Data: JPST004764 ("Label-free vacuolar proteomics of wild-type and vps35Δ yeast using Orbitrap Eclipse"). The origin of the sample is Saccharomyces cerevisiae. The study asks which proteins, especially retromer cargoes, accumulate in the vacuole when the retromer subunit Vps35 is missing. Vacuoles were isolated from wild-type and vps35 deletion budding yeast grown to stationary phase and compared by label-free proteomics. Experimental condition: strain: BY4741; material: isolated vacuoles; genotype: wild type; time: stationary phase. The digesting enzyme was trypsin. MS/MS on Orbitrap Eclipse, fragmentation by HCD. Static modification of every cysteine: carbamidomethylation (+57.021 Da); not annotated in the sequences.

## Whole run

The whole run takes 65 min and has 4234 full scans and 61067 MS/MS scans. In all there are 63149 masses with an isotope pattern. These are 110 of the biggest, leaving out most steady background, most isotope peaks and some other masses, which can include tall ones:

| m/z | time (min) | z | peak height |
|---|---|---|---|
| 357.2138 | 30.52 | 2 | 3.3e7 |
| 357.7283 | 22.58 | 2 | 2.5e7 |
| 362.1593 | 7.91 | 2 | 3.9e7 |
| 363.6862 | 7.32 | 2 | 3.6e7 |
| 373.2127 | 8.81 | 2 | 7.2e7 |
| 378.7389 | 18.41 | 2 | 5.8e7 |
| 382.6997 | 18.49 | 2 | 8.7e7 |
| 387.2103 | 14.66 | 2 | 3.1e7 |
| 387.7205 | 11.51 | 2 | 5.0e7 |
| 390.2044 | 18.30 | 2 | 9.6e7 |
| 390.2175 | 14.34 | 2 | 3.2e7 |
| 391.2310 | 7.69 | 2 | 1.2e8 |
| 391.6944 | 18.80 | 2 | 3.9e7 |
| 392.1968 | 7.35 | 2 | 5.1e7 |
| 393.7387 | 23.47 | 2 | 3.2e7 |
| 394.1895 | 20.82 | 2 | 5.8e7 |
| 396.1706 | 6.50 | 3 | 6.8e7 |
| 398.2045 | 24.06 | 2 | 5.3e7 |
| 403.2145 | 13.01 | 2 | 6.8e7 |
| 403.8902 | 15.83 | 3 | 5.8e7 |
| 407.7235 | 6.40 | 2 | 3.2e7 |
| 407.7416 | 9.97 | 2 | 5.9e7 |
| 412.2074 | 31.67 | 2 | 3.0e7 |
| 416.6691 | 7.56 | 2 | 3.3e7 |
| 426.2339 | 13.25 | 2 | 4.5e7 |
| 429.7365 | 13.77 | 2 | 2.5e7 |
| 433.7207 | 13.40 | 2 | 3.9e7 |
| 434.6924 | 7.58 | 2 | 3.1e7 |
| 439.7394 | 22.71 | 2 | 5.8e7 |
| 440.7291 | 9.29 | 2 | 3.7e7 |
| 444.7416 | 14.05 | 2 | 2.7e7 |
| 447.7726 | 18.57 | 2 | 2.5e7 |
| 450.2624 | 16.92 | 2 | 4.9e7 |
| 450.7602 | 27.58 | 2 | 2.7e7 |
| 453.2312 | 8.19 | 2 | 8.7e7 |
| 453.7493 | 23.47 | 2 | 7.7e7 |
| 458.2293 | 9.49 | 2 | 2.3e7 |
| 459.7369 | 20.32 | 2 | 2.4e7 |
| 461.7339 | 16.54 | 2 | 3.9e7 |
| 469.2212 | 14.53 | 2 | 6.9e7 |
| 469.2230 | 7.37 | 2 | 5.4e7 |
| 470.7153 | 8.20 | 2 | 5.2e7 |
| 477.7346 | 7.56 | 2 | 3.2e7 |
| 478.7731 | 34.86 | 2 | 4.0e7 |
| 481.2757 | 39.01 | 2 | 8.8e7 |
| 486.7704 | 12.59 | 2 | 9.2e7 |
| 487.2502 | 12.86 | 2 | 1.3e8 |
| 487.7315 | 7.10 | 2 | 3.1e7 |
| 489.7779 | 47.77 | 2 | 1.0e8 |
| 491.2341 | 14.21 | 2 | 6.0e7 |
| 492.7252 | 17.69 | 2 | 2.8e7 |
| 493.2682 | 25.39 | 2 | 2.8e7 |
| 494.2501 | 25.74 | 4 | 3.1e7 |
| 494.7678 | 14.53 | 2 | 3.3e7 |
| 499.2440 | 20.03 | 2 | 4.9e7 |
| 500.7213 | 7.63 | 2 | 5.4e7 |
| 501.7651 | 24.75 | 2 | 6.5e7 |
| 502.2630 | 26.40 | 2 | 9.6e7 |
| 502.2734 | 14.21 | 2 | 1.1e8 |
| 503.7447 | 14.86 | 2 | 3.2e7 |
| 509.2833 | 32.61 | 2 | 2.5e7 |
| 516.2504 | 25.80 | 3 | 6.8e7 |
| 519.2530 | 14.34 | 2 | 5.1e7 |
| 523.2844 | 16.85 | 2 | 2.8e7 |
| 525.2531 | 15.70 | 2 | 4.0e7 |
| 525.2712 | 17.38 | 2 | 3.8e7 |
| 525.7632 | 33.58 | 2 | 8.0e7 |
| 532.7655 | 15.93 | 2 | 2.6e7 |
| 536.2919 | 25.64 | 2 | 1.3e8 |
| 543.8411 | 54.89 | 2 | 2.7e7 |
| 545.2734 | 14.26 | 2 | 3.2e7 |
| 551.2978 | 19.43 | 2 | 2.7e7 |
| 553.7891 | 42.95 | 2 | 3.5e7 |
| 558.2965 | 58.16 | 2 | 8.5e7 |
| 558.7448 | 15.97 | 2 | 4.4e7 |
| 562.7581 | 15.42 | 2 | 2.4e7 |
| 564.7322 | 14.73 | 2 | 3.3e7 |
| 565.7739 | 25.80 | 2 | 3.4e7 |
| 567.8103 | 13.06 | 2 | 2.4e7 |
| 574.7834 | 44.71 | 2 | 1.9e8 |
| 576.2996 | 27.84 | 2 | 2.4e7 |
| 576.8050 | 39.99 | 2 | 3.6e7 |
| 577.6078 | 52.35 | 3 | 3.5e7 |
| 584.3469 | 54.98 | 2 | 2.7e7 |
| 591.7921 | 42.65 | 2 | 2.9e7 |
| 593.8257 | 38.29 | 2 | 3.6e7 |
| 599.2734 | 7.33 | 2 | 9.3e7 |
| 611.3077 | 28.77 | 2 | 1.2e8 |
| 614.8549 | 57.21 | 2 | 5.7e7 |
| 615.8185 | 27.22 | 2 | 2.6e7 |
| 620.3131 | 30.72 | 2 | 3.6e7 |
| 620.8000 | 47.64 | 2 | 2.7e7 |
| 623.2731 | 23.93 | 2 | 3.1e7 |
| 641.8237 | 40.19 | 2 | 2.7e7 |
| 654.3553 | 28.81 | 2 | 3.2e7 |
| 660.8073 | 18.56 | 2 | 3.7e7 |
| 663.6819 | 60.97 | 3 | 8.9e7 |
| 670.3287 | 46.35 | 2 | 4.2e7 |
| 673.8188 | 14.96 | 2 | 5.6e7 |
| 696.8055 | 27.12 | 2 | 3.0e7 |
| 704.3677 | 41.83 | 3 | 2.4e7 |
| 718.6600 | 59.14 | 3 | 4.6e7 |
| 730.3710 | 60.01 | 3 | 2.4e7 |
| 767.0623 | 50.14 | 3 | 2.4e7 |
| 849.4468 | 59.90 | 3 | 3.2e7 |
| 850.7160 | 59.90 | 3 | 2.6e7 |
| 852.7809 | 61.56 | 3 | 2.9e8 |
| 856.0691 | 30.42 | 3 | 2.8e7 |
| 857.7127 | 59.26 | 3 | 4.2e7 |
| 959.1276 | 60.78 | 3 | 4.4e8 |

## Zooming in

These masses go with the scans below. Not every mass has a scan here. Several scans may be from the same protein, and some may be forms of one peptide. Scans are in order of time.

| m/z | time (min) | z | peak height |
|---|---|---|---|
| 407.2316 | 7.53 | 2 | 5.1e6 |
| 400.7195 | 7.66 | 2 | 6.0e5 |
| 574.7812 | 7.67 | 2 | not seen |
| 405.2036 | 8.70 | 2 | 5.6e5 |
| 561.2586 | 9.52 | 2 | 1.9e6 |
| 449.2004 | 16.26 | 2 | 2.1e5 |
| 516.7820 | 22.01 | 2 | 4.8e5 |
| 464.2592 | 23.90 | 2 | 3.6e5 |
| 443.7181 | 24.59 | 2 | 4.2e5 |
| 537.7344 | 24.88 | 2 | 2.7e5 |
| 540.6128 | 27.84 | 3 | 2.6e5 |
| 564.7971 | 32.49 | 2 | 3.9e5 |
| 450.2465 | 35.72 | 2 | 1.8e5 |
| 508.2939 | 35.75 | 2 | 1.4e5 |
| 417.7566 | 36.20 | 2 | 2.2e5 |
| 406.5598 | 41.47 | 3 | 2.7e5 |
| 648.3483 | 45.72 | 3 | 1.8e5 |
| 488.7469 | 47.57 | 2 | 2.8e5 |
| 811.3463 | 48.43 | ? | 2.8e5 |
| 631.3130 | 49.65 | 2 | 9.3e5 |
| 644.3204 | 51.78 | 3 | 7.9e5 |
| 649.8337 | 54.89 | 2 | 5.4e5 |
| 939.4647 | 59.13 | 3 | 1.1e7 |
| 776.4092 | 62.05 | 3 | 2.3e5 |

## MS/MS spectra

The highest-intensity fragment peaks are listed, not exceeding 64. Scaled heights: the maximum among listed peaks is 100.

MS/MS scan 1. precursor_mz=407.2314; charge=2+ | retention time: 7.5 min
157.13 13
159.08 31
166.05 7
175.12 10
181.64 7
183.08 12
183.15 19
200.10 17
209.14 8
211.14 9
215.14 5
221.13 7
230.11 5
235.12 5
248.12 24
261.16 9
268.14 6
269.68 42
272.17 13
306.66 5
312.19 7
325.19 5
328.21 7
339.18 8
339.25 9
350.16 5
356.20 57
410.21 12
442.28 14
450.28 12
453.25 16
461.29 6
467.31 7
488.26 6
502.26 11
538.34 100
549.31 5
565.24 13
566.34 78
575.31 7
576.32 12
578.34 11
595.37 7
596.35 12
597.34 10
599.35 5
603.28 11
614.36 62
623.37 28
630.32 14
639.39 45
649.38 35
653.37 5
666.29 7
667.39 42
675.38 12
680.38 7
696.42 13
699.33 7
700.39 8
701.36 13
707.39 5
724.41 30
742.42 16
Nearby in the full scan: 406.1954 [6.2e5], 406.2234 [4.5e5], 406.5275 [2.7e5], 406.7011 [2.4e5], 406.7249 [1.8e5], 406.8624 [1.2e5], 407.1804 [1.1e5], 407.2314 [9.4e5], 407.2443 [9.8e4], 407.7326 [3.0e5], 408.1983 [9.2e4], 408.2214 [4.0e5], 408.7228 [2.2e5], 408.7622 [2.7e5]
Peak annotations: y3 +TGA 248.12 | y6 +RPI 614.36 | y7 +Q 742.42 | b2 +AQ 200.10 | b3 +R 356.20 | b4 +P 453.25 | b5 +I 566.34 | b6 +T 667.39 | b7 +G 724.41 | y3-H2O 230.11 | y6-H2O 596.35 | b2-NH3 183.08 | b3-NH3 339.18 | b5-NH3 549.31 | b6-H2O 649.38 | b6-H2O++ 325.19 | a3 328.21 | a5 538.34 | a6 639.39 | a7 696.42 | int TG 159.08 | int PI-CO 183.15 | int PI 211.14 | int IT 215.14 | int PIT 312.19
Match: AQRPITGA
Reliability: confident, 99%
Could also be: none close
From: Large ribosomal subunit protein eL24A (RPL24A, P04449) (or a close relative)

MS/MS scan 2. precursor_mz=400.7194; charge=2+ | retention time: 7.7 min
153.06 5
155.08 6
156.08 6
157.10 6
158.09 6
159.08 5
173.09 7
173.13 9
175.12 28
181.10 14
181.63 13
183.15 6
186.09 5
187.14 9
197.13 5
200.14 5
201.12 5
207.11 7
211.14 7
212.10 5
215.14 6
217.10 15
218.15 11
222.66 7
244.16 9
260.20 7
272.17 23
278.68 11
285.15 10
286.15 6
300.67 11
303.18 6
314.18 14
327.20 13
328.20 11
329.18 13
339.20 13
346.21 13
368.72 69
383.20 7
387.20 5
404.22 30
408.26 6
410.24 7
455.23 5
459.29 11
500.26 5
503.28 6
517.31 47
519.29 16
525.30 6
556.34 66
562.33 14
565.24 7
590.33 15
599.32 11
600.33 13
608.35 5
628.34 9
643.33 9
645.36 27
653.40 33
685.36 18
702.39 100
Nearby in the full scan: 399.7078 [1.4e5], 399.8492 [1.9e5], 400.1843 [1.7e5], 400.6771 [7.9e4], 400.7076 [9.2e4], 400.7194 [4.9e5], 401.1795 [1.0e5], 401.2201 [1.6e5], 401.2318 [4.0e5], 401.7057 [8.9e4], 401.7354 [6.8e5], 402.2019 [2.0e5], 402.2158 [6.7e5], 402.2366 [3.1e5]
Peak annotations: y2 +AK 218.15 | y3 +Q 346.21 | y4 +I 459.29 | y5 +P 556.34 | y5++ 278.68 | y6 +P 653.40 | y6++ 327.20 | b4 455.23 | y2-H2O 200.14 | y2-NH3 201.12 | y3-H2O 328.20 | y3-NH3 329.18 | b2-CH4SO 181.10 | b5-CH4SO 519.29 | b6-CH4SO 590.33 | a2 217.10 | parent-CH4SO++ 368.72 | int PIQ 339.20 | int PIQA 410.24
Match: M(ox)PPIQAK
Reliability: confident, 99%
Could also be: none close
From: Eukaryotic translation initiation factor 5 (TIF5, P38431)

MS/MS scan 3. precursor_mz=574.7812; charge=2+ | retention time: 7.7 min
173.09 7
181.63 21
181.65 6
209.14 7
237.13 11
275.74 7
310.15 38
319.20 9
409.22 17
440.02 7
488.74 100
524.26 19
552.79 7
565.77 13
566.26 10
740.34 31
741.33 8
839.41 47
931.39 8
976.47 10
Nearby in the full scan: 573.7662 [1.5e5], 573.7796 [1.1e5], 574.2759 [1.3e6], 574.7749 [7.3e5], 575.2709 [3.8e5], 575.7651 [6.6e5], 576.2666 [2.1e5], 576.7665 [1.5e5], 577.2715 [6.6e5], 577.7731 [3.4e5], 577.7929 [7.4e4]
Peak annotations: y3 +TAK 319.20 | y6 +EYE 740.34 | y7 +V 839.41 | y8 +H 976.47 | y8++ 488.74 | y9++ +A 524.26 | b2 +TA 173.09 | b3 +H 310.15 | b4 +V 409.22 | parent-H2O++ 565.77 | parent-NH3++ 566.26 | int HV-CO 209.14 | int HV 237.13
Match: TAHVEYETAK
Reliability: confident, 99%
Could also be: none close
From: Elongation factor Tu, mitochondrial (TUF1, P02992)

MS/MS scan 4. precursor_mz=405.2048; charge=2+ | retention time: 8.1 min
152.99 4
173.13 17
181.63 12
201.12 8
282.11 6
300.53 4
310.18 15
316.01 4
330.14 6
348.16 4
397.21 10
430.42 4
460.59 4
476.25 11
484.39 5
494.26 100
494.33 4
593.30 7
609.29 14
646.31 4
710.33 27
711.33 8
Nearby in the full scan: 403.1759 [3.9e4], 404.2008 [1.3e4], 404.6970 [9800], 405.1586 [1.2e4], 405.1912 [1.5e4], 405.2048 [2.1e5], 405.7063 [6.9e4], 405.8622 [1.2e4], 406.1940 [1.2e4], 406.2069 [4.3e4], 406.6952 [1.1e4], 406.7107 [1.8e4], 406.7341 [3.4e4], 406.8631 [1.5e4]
Peak annotations: y2 +YK 310.18 | y3 +S 397.21 | y4 +P 494.26 | y5 +D 609.29 | y6 +T 710.33 | b2 +VT 201.12 | y4-H2O 476.25 | a2 173.13 | int PSY-H2O 330.14 | int PSY 348.16
Match: VTDPSYK
Reliability: confident, 99%
Could also be: none close
From: Probable metabolite transport protein YBR241C (YBR241C, P38142)

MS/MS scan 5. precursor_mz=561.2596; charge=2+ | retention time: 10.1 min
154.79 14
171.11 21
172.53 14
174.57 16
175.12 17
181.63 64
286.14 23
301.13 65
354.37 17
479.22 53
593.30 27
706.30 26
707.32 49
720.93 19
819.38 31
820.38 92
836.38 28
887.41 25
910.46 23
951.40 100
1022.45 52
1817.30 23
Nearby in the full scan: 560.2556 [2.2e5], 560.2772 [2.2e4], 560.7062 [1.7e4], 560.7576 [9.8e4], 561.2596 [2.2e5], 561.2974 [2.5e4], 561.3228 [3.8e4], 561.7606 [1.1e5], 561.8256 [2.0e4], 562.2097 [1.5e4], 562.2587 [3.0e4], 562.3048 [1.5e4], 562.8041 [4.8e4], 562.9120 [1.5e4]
Peak annotations: y5 593.30 | y7 +EN 836.38 | y8 +D 951.40 | y9 +A 1022.45 | b2 +VA 171.11 | b3 +D 286.14 | y8-CH4SO 887.41
Match: VADENGM(ox)ELK
Reliability: probable, 90%
Could also be: none close
From: Vacuolar protein-sorting-associated protein 46 (DID2, P69771)

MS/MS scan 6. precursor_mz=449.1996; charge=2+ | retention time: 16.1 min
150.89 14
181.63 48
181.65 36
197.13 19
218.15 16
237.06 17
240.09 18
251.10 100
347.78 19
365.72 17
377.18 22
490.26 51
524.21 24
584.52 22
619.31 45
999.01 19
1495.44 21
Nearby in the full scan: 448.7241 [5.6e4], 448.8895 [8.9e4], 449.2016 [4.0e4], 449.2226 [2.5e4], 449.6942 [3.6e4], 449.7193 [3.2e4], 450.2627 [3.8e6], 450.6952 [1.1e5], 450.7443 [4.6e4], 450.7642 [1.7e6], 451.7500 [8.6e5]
Peak annotations: y3 +SDR 377.18 | y4 +I 490.26 | y5 +E 619.31 | a2 251.10
Match: DYEISDR
Reliability: probable, 95%
Could also be: none close
From: Glucosidase 2 subunit alpha (ROT2, P38138)

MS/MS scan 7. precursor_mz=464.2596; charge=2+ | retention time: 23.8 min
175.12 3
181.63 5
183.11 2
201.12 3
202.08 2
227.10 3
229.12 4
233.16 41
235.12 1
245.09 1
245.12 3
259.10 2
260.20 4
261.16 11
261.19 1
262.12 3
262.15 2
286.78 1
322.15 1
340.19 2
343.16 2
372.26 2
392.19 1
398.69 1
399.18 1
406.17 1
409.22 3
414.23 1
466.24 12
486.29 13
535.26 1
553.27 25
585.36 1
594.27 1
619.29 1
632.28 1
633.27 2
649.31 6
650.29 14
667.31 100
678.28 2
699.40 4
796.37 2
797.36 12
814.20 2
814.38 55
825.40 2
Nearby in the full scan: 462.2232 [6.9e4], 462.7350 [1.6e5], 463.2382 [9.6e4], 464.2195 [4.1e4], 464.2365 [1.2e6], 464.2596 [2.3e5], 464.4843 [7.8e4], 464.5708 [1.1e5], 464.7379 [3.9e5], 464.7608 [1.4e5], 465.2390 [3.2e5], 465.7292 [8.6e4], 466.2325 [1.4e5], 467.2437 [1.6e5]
Peak annotations: y2 +IK 260.20 | y4 +PE 486.29 | y5 +V 585.36 | y6 +N 699.40 | b2 +LD 229.12 | b3 +N 343.16 | a2 201.12
Match: LDNVPEIK
Reliability: probable, 90%
Could also be: none close
From: Vacuolar protein-sorting-associated protein 46 (DID2, P69771)
Looks chimeric with: IFNSGFSR (2+, m/z 464.24): y1 175.12 | b2 261.16 | y2 262.15 | y3 409.22 | y4 466.24 | y5 553.27 | y6 667.31 | y7 814.38

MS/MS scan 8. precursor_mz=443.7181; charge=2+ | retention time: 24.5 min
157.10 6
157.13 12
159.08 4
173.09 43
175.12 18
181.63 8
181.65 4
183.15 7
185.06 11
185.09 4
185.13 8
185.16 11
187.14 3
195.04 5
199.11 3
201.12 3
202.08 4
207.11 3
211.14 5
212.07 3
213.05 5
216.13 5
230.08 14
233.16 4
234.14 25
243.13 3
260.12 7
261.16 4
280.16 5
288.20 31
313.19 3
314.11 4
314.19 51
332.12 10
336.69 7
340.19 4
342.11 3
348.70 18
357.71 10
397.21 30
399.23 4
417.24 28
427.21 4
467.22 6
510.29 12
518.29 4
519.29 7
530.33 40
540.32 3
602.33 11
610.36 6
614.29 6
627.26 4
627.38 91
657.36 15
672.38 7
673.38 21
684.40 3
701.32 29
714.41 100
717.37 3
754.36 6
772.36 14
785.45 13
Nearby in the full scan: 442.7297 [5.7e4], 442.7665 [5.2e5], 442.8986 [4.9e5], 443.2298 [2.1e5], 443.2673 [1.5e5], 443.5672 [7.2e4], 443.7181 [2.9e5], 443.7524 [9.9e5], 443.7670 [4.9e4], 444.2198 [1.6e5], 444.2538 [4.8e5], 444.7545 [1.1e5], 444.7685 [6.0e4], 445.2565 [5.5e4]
Peak annotations: y2 +SK 234.14 | y3 +Y 397.21 | y4 +L 510.29 | y5 +F 657.36 | b2 +DN 230.08 | y2-H2O 216.13 | b2-H2O 212.07 | b2-NH3 213.05 | a2 202.08
Match: DNFLYSK
Reliability: probable, 90%
Could also be: none close
From: Glucosidase 2 subunit alpha (ROT2, P38138)
Looks chimeric with: TASPLELR (2+, m/z 443.75): b2 173.09 | y1 175.12 | b3 260.12 | y2 288.20 | y3 417.24 | y4 530.33 | y5 627.38 | y6 714.41 | y7 785.45

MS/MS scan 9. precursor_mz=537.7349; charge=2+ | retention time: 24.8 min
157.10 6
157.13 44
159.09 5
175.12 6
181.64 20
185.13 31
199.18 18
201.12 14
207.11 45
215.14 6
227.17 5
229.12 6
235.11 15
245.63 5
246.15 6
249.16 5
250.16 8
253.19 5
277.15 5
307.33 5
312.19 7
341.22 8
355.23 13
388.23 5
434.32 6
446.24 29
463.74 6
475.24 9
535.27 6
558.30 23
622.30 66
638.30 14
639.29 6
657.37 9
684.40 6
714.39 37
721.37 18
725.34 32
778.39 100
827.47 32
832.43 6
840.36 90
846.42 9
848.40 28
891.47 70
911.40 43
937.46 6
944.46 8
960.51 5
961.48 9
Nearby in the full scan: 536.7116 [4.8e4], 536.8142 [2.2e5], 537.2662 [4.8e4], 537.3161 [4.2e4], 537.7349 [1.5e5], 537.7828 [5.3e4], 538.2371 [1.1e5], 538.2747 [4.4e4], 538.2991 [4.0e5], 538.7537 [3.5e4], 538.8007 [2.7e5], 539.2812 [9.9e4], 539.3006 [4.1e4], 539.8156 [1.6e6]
Peak annotations: y1 +R 175.12 | y3 +NW 475.24 | y4 +Y 638.30 | y5 +S 725.34 | y6 +D 840.36 | y7 +A 911.40 | b2 +YA 235.11 | a2 207.11 | W immonium 159.09
Match: YADSYNWR
Reliability: confident, 99%
Could also be: none close
From: Probable metabolite transport protein YBR241C (YBR241C, P38142)

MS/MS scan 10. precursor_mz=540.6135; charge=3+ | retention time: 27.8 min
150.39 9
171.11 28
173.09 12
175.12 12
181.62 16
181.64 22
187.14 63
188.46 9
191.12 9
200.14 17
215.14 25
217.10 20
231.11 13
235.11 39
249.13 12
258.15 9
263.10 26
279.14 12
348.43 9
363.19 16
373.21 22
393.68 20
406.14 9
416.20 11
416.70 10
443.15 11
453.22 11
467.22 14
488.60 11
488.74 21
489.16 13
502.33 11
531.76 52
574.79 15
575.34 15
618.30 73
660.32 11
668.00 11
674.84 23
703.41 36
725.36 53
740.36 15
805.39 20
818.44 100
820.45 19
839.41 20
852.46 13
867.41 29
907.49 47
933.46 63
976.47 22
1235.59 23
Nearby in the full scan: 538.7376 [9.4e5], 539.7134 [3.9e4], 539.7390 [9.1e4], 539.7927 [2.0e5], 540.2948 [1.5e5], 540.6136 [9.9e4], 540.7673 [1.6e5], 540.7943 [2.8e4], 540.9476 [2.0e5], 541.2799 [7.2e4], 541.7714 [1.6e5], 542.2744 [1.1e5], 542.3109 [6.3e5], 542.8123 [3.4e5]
Against scan 3, this peptide measures about 471.27 Da heavier. The peaks in common include scan 3's y7, y8 and y8++.
Peak annotations: y7 839.41 | y8 +H 976.47 | y8++ 488.74 | y10++ +TA 574.79 | y11 +S 1235.59 | y11++ 618.30 | y12++ +I 674.84 | y13++ +T 725.36 | b2 +GI 171.11 | y2-H2O 200.14 | int ISTA 373.21
Match: GITISTAHVEYETAK
Reliability: confident, 99%
Could also be: none close
From: Elongation factor Tu, mitochondrial (TUF1, P02992)

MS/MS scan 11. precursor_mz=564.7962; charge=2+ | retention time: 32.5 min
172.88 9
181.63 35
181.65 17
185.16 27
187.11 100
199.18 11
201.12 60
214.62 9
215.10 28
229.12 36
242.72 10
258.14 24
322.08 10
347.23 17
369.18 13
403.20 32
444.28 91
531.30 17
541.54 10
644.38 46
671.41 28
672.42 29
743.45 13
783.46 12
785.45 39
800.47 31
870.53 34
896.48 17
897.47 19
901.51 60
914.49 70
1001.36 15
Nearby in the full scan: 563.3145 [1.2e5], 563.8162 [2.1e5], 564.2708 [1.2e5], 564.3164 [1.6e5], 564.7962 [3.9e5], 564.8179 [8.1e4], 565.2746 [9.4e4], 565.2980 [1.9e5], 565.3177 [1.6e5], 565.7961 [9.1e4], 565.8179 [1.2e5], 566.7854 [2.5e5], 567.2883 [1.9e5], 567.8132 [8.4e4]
Peak annotations: y3 +SLK 347.23 | y4 +P 444.28 | y6 +NL 671.41 | y7 +N 785.45 | y8 +E 914.49 | b2 +DV 215.10 | y8-H2O 896.48 | y8-NH3 897.47 | a2 187.11 | int SL 201.12 | int VE 229.12
Match: DVENNLPSLK
Reliability: confident, 99%
Could also be: none close
From: Uncharacterized protein YER121W (YER121W, P40076)

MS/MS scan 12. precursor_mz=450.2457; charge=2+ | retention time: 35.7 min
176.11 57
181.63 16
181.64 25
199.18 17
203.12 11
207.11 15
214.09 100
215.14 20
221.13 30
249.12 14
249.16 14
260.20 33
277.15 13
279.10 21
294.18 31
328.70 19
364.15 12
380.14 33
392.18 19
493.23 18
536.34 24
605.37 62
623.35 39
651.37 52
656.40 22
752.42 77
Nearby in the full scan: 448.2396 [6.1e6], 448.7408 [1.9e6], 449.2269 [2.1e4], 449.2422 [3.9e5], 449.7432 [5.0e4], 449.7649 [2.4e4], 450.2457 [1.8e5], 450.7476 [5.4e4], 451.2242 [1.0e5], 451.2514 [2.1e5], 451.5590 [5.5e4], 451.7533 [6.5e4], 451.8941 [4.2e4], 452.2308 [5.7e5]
Peak annotations: y2 +LK 260.20 | y4 +YL 536.34 | y5 +D 651.37 | y6 +T 752.42 | b2 +FT 249.12 | b3 +D 364.15 | a2 221.13 | int TDY 380.14 | int DYL 392.18 | int TDYL 493.23
Match: FTDYLLK
Reliability: probable, 95%
Could also be: none close
From: Glucosidase 2 subunit alpha (ROT2, P38138)

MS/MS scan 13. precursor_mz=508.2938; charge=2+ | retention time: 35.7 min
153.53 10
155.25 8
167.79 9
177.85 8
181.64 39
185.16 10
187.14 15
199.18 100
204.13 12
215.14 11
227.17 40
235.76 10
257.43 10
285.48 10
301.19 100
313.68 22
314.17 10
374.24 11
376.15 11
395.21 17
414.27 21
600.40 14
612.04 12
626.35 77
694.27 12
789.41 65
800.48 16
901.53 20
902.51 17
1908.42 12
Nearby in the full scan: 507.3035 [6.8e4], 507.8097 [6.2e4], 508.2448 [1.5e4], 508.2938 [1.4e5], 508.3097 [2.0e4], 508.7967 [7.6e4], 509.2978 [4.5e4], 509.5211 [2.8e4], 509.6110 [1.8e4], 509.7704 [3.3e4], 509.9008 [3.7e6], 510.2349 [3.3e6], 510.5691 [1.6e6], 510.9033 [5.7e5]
Peak annotations: y2 +GK 204.13 | y3 +P 301.19 | y4 +I 414.27 | y6 +PD 626.35 | y6++ 313.68 | y7 +Y 789.41 | y7++ 395.21 | b2 +IL 227.17 | a2 199.18 | int YPD 376.15
Match: ILYPDIPGK
Reliability: confident, 99%
Could also be: none close
From: DUB-associated factor 1 (DUF1, Q99247)

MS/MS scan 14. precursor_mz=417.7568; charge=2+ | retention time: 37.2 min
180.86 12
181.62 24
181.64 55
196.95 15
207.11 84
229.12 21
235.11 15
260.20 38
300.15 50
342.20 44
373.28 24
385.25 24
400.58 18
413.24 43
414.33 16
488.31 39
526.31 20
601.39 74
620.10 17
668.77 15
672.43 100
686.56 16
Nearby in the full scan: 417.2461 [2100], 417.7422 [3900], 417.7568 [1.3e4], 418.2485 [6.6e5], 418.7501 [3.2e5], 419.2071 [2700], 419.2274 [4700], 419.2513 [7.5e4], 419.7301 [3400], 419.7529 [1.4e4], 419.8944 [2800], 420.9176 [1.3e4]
Peak annotations: none made
Match: unassigned

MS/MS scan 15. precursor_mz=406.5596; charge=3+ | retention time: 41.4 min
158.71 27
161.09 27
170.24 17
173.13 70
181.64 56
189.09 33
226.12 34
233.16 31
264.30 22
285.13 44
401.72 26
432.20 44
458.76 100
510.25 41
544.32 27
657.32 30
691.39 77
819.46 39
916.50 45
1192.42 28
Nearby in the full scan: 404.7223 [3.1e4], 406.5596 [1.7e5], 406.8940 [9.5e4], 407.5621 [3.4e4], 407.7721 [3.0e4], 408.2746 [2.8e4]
Peak annotations: y4 544.32 | y5 +F 691.39 | y6 +Q 819.46 | y7 +P 916.50 | y7++ 458.76 | b2 +TS 189.09 | y6-NH3++ 401.72 | b6-NH3 657.32 | a2 161.09 | int PQ 226.12 | int FH 285.13 | int FHF 432.20 | int PQFH 510.25
Match: TSIPQFHFLK
Reliability: confident, 99%
Could also be: none close
From: Glucosidase 2 subunit alpha (ROT2, P38138)

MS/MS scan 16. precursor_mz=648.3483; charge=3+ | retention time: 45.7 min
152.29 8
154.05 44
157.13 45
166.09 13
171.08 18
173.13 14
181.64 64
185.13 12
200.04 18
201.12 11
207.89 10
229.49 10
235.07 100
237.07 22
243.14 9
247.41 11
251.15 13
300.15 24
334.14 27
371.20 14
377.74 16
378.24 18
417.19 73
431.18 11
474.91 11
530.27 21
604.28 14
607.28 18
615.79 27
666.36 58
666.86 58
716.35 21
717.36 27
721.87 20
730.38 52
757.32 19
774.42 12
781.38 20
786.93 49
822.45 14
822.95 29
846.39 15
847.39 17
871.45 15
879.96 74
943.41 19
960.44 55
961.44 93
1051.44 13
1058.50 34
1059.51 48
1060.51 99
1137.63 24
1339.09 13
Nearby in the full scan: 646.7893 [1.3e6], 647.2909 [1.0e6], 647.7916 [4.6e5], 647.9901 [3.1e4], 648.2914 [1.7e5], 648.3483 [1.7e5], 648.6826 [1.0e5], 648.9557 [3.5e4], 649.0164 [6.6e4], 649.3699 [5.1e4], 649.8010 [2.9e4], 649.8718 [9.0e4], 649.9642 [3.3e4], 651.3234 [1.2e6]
Peak annotations: y6++ 377.74 | y11++ 666.36 | y12++ +Q 730.38 | y13++ +L 786.93 | y14++ +A 822.45 | y15++ +D 879.96 | b2 +AL 185.13 | b3 +D 300.15 | b4 +A 371.20 | y12-NH3++ 721.87 | y15-NH3++ 871.45 | b8-NH3 781.38 | a2 157.13 | y11++ isotope 666.86
Match: ALDALQGEYIDNRPVRL
Reliability: probable, 90%
Could also be: none close
From: Nuclear localization sequence-binding protein (NSR1, P27476)

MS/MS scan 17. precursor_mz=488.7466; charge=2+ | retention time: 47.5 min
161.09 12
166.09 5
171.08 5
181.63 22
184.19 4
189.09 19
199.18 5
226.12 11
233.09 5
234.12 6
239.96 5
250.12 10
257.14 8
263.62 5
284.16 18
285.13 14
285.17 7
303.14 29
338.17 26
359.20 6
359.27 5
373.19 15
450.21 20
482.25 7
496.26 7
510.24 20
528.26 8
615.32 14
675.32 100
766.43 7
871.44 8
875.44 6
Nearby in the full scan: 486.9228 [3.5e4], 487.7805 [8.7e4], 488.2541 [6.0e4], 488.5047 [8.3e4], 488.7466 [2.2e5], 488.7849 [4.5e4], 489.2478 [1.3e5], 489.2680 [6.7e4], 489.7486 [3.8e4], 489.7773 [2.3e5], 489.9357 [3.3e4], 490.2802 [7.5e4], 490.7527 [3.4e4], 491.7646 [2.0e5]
Relative to scan 15, the neutral mass is about 241.18 Da lighter. Recurring here: that scan's b2. Moved by the same mass, divided by the ion's charge: that scan's y4 to 303.14 (y2 here), y5 to 450.21 (y3 here), y7 to 675.32 (y5 here), y7++ to 338.17 (y5++ here).
Peak annotations: y1 +F 166.09 | y2 +H 303.14 | y3 +F 450.21 | y5 +PQ 675.32 | y5++ 338.17 | y7 +SI 875.44 | b2 +TS 189.09 | y2-H2O 285.13 | b2-H2O 171.08 | b3-H2O 284.16 | a2 161.09 | int PQ 226.12 | int PQF 373.19 | int PQFH 510.24
Match: TSIPQFHF
Reliability: confident, 99%
Could also be: none close
From: Glucosidase 2 subunit alpha (ROT2, P38138)

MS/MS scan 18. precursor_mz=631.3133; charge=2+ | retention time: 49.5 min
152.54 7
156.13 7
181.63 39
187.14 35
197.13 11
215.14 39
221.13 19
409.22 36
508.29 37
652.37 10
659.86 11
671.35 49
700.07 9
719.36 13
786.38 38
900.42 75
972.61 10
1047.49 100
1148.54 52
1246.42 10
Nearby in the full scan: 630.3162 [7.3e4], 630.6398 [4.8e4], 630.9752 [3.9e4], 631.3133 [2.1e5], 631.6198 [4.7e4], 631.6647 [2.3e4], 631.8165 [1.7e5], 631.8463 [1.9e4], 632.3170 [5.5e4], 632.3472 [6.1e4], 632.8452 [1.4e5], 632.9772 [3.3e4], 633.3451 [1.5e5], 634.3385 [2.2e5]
Peak annotations: none made
Match: not identified

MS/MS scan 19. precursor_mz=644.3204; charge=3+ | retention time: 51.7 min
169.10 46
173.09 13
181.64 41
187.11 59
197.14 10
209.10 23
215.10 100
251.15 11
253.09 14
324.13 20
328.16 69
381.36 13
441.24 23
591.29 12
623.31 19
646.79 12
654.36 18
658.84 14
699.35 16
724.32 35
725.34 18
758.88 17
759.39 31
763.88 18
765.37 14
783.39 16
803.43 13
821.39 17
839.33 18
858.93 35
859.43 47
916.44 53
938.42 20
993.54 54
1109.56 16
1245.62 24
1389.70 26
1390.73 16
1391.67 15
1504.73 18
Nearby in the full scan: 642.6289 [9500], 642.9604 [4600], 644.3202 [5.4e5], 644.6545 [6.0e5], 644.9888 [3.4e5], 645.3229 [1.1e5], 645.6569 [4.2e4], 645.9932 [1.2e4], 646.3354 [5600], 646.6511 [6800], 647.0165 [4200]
Peak annotations: y3 +HAT 328.16 | y4 +L 441.24 | y6 +NV 654.36 | y7 +E 783.39 | y9 +PL 993.54 | y11 +HD 1245.62 | y11++ 623.31 | y12++ +A 658.84 | y14++ +SI 758.88 | y16++ +AE 858.93 | y17++ +D 916.44 | b2 +VD 215.10 | b9 938.42 | y2-H2O 173.09 | a2 187.11 | int AH 209.10 | int LH 251.15 | int HD 253.09 | int AHD 324.13 | y14++ isotope 759.39 | y16++ isotope 859.43
Match: VDAESIAHDPLENVLHAT
Reliability: confident, 99%
Could also be: none close
From: Glucosidase 2 subunit alpha (ROT2, P38138)

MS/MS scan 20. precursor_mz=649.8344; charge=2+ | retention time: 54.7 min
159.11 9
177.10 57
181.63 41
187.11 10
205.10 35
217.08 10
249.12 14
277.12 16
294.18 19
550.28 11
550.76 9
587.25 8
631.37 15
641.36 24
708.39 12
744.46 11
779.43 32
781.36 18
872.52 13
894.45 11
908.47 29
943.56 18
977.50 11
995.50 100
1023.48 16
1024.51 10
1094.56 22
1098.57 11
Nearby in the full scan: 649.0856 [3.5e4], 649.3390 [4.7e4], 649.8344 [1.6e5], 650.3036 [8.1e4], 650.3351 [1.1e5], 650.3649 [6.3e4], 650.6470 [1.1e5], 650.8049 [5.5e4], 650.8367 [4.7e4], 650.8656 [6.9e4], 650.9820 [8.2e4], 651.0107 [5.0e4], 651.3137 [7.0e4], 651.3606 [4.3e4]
Peak annotations: y2 +FK 294.18 | y6 708.39 | y7 +A 779.43 | y8 +E 908.47 | y9 +S 995.50 | y10 +V 1094.56 | b2 +GF 205.10 | y9-H2O 977.50 | a2 177.10 | int VS-CO 159.11 | int VS 187.11 | int SE 217.08
Match: GFVSEAETALFK
Reliability: confident, 99%
Could also be: none close
From: Probable metabolite transport protein YBR241C (YBR241C, P38142)

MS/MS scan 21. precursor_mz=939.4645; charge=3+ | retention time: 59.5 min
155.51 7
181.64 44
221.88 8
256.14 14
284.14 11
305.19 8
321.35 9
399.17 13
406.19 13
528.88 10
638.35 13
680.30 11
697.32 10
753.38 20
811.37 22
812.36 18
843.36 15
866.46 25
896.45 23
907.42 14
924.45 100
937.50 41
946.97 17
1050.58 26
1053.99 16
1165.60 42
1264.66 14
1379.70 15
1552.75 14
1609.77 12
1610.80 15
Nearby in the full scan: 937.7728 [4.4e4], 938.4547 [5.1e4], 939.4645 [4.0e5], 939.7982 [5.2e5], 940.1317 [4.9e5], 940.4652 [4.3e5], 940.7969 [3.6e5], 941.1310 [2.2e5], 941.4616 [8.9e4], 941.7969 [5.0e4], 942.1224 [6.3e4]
Peak annotations: none made
Match: unknown

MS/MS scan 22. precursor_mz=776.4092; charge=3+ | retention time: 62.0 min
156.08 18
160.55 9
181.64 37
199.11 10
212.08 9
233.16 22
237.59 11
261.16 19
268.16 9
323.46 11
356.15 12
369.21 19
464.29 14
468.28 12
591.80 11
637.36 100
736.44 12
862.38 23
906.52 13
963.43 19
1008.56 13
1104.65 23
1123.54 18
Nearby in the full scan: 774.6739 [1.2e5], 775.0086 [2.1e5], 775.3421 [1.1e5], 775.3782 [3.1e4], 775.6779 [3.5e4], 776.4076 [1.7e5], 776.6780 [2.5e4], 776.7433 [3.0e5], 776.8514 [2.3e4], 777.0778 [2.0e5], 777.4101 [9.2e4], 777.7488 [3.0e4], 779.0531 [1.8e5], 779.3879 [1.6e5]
Peak annotations: y1 +H 156.08 | y6 637.36 | y7 +V 736.44 | y11 1104.65 | b2 +IF 261.16 | a2 233.16 | int TP 199.11 | int PEE 356.15 | int PTGL 369.21 | int PTGLV 468.28
Match: IFPEEYTLETPTGLVPVATLH
Reliability: probable, 90%
Could also be: none close
From: Polyamine transporter 3 (TPO3, Q06451)

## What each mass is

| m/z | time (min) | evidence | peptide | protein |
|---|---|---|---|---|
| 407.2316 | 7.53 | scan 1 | AQRPITGA | RPL24A (or a close relative) |
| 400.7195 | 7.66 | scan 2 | M(ox)PPIQAK | TIF5 |
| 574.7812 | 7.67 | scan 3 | TAHVEYETAK | TUF1 |
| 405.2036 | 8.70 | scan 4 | VTDPSYK | YBR241C |
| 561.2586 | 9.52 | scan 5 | VADENGM(ox)ELK | DID2 |
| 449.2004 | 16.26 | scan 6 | DYEISDR | ROT2 |
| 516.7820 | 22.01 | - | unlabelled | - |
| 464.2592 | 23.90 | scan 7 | LDNVPEIK | DID2 |
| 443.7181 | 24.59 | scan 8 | DNFLYSK | ROT2 |
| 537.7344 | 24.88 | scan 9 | YADSYNWR | YBR241C |
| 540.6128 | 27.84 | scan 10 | GITISTAHVEYETAK | TUF1 |
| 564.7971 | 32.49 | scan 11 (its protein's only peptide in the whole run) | DVENNLPSLK | YER121W (rests on one peptide) |
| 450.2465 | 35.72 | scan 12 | FTDYLLK | ROT2 |
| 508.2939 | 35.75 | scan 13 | ILYPDIPGK | DUF1 |
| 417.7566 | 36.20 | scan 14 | unlabelled | - |
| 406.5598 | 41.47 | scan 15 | TSIPQFHFLK | ROT2 |
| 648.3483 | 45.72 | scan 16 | ALDALQGEYIDNRPVRL | NSR1 |
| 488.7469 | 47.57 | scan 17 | TSIPQFHF | ROT2 |
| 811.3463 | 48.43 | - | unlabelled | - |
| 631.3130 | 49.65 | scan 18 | unlabelled | - |
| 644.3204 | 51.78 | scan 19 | VDAESIAHDPLENVLHAT | ROT2 |
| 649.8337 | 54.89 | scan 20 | GFVSEAETALFK | YBR241C |
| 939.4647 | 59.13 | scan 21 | unlabelled | - |
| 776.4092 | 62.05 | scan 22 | IFPEEYTLETPTGLVPVATLH | TPO3 |

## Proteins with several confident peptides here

- Scans 3 and 10: 2 peptides of Elongation factor Tu, mitochondrial (TUF1, P02992). These scans cover residues 96-110 of its 437 residues.
- Scans 4, 9 and 20: 3 peptides of Probable metabolite transport protein YBR241C (YBR241C, P38142). These scans cover residues 197-204, 235-246 and 288-294 of its 488 residues.
- Scans 5 and 7: 2 peptides of Vacuolar protein-sorting-associated protein 46 (DID2, P69771). These scans cover residues 160-169 and 174-181 of its 204 residues.
- Scans 6, 8, 12, 15, 17 and 19: 6 peptides of Glucosidase 2 subunit alpha (ROT2, P38138). These scans cover residues 21-27, 55-72, 144-153, 242-248 and 470-476 of its 954 residues.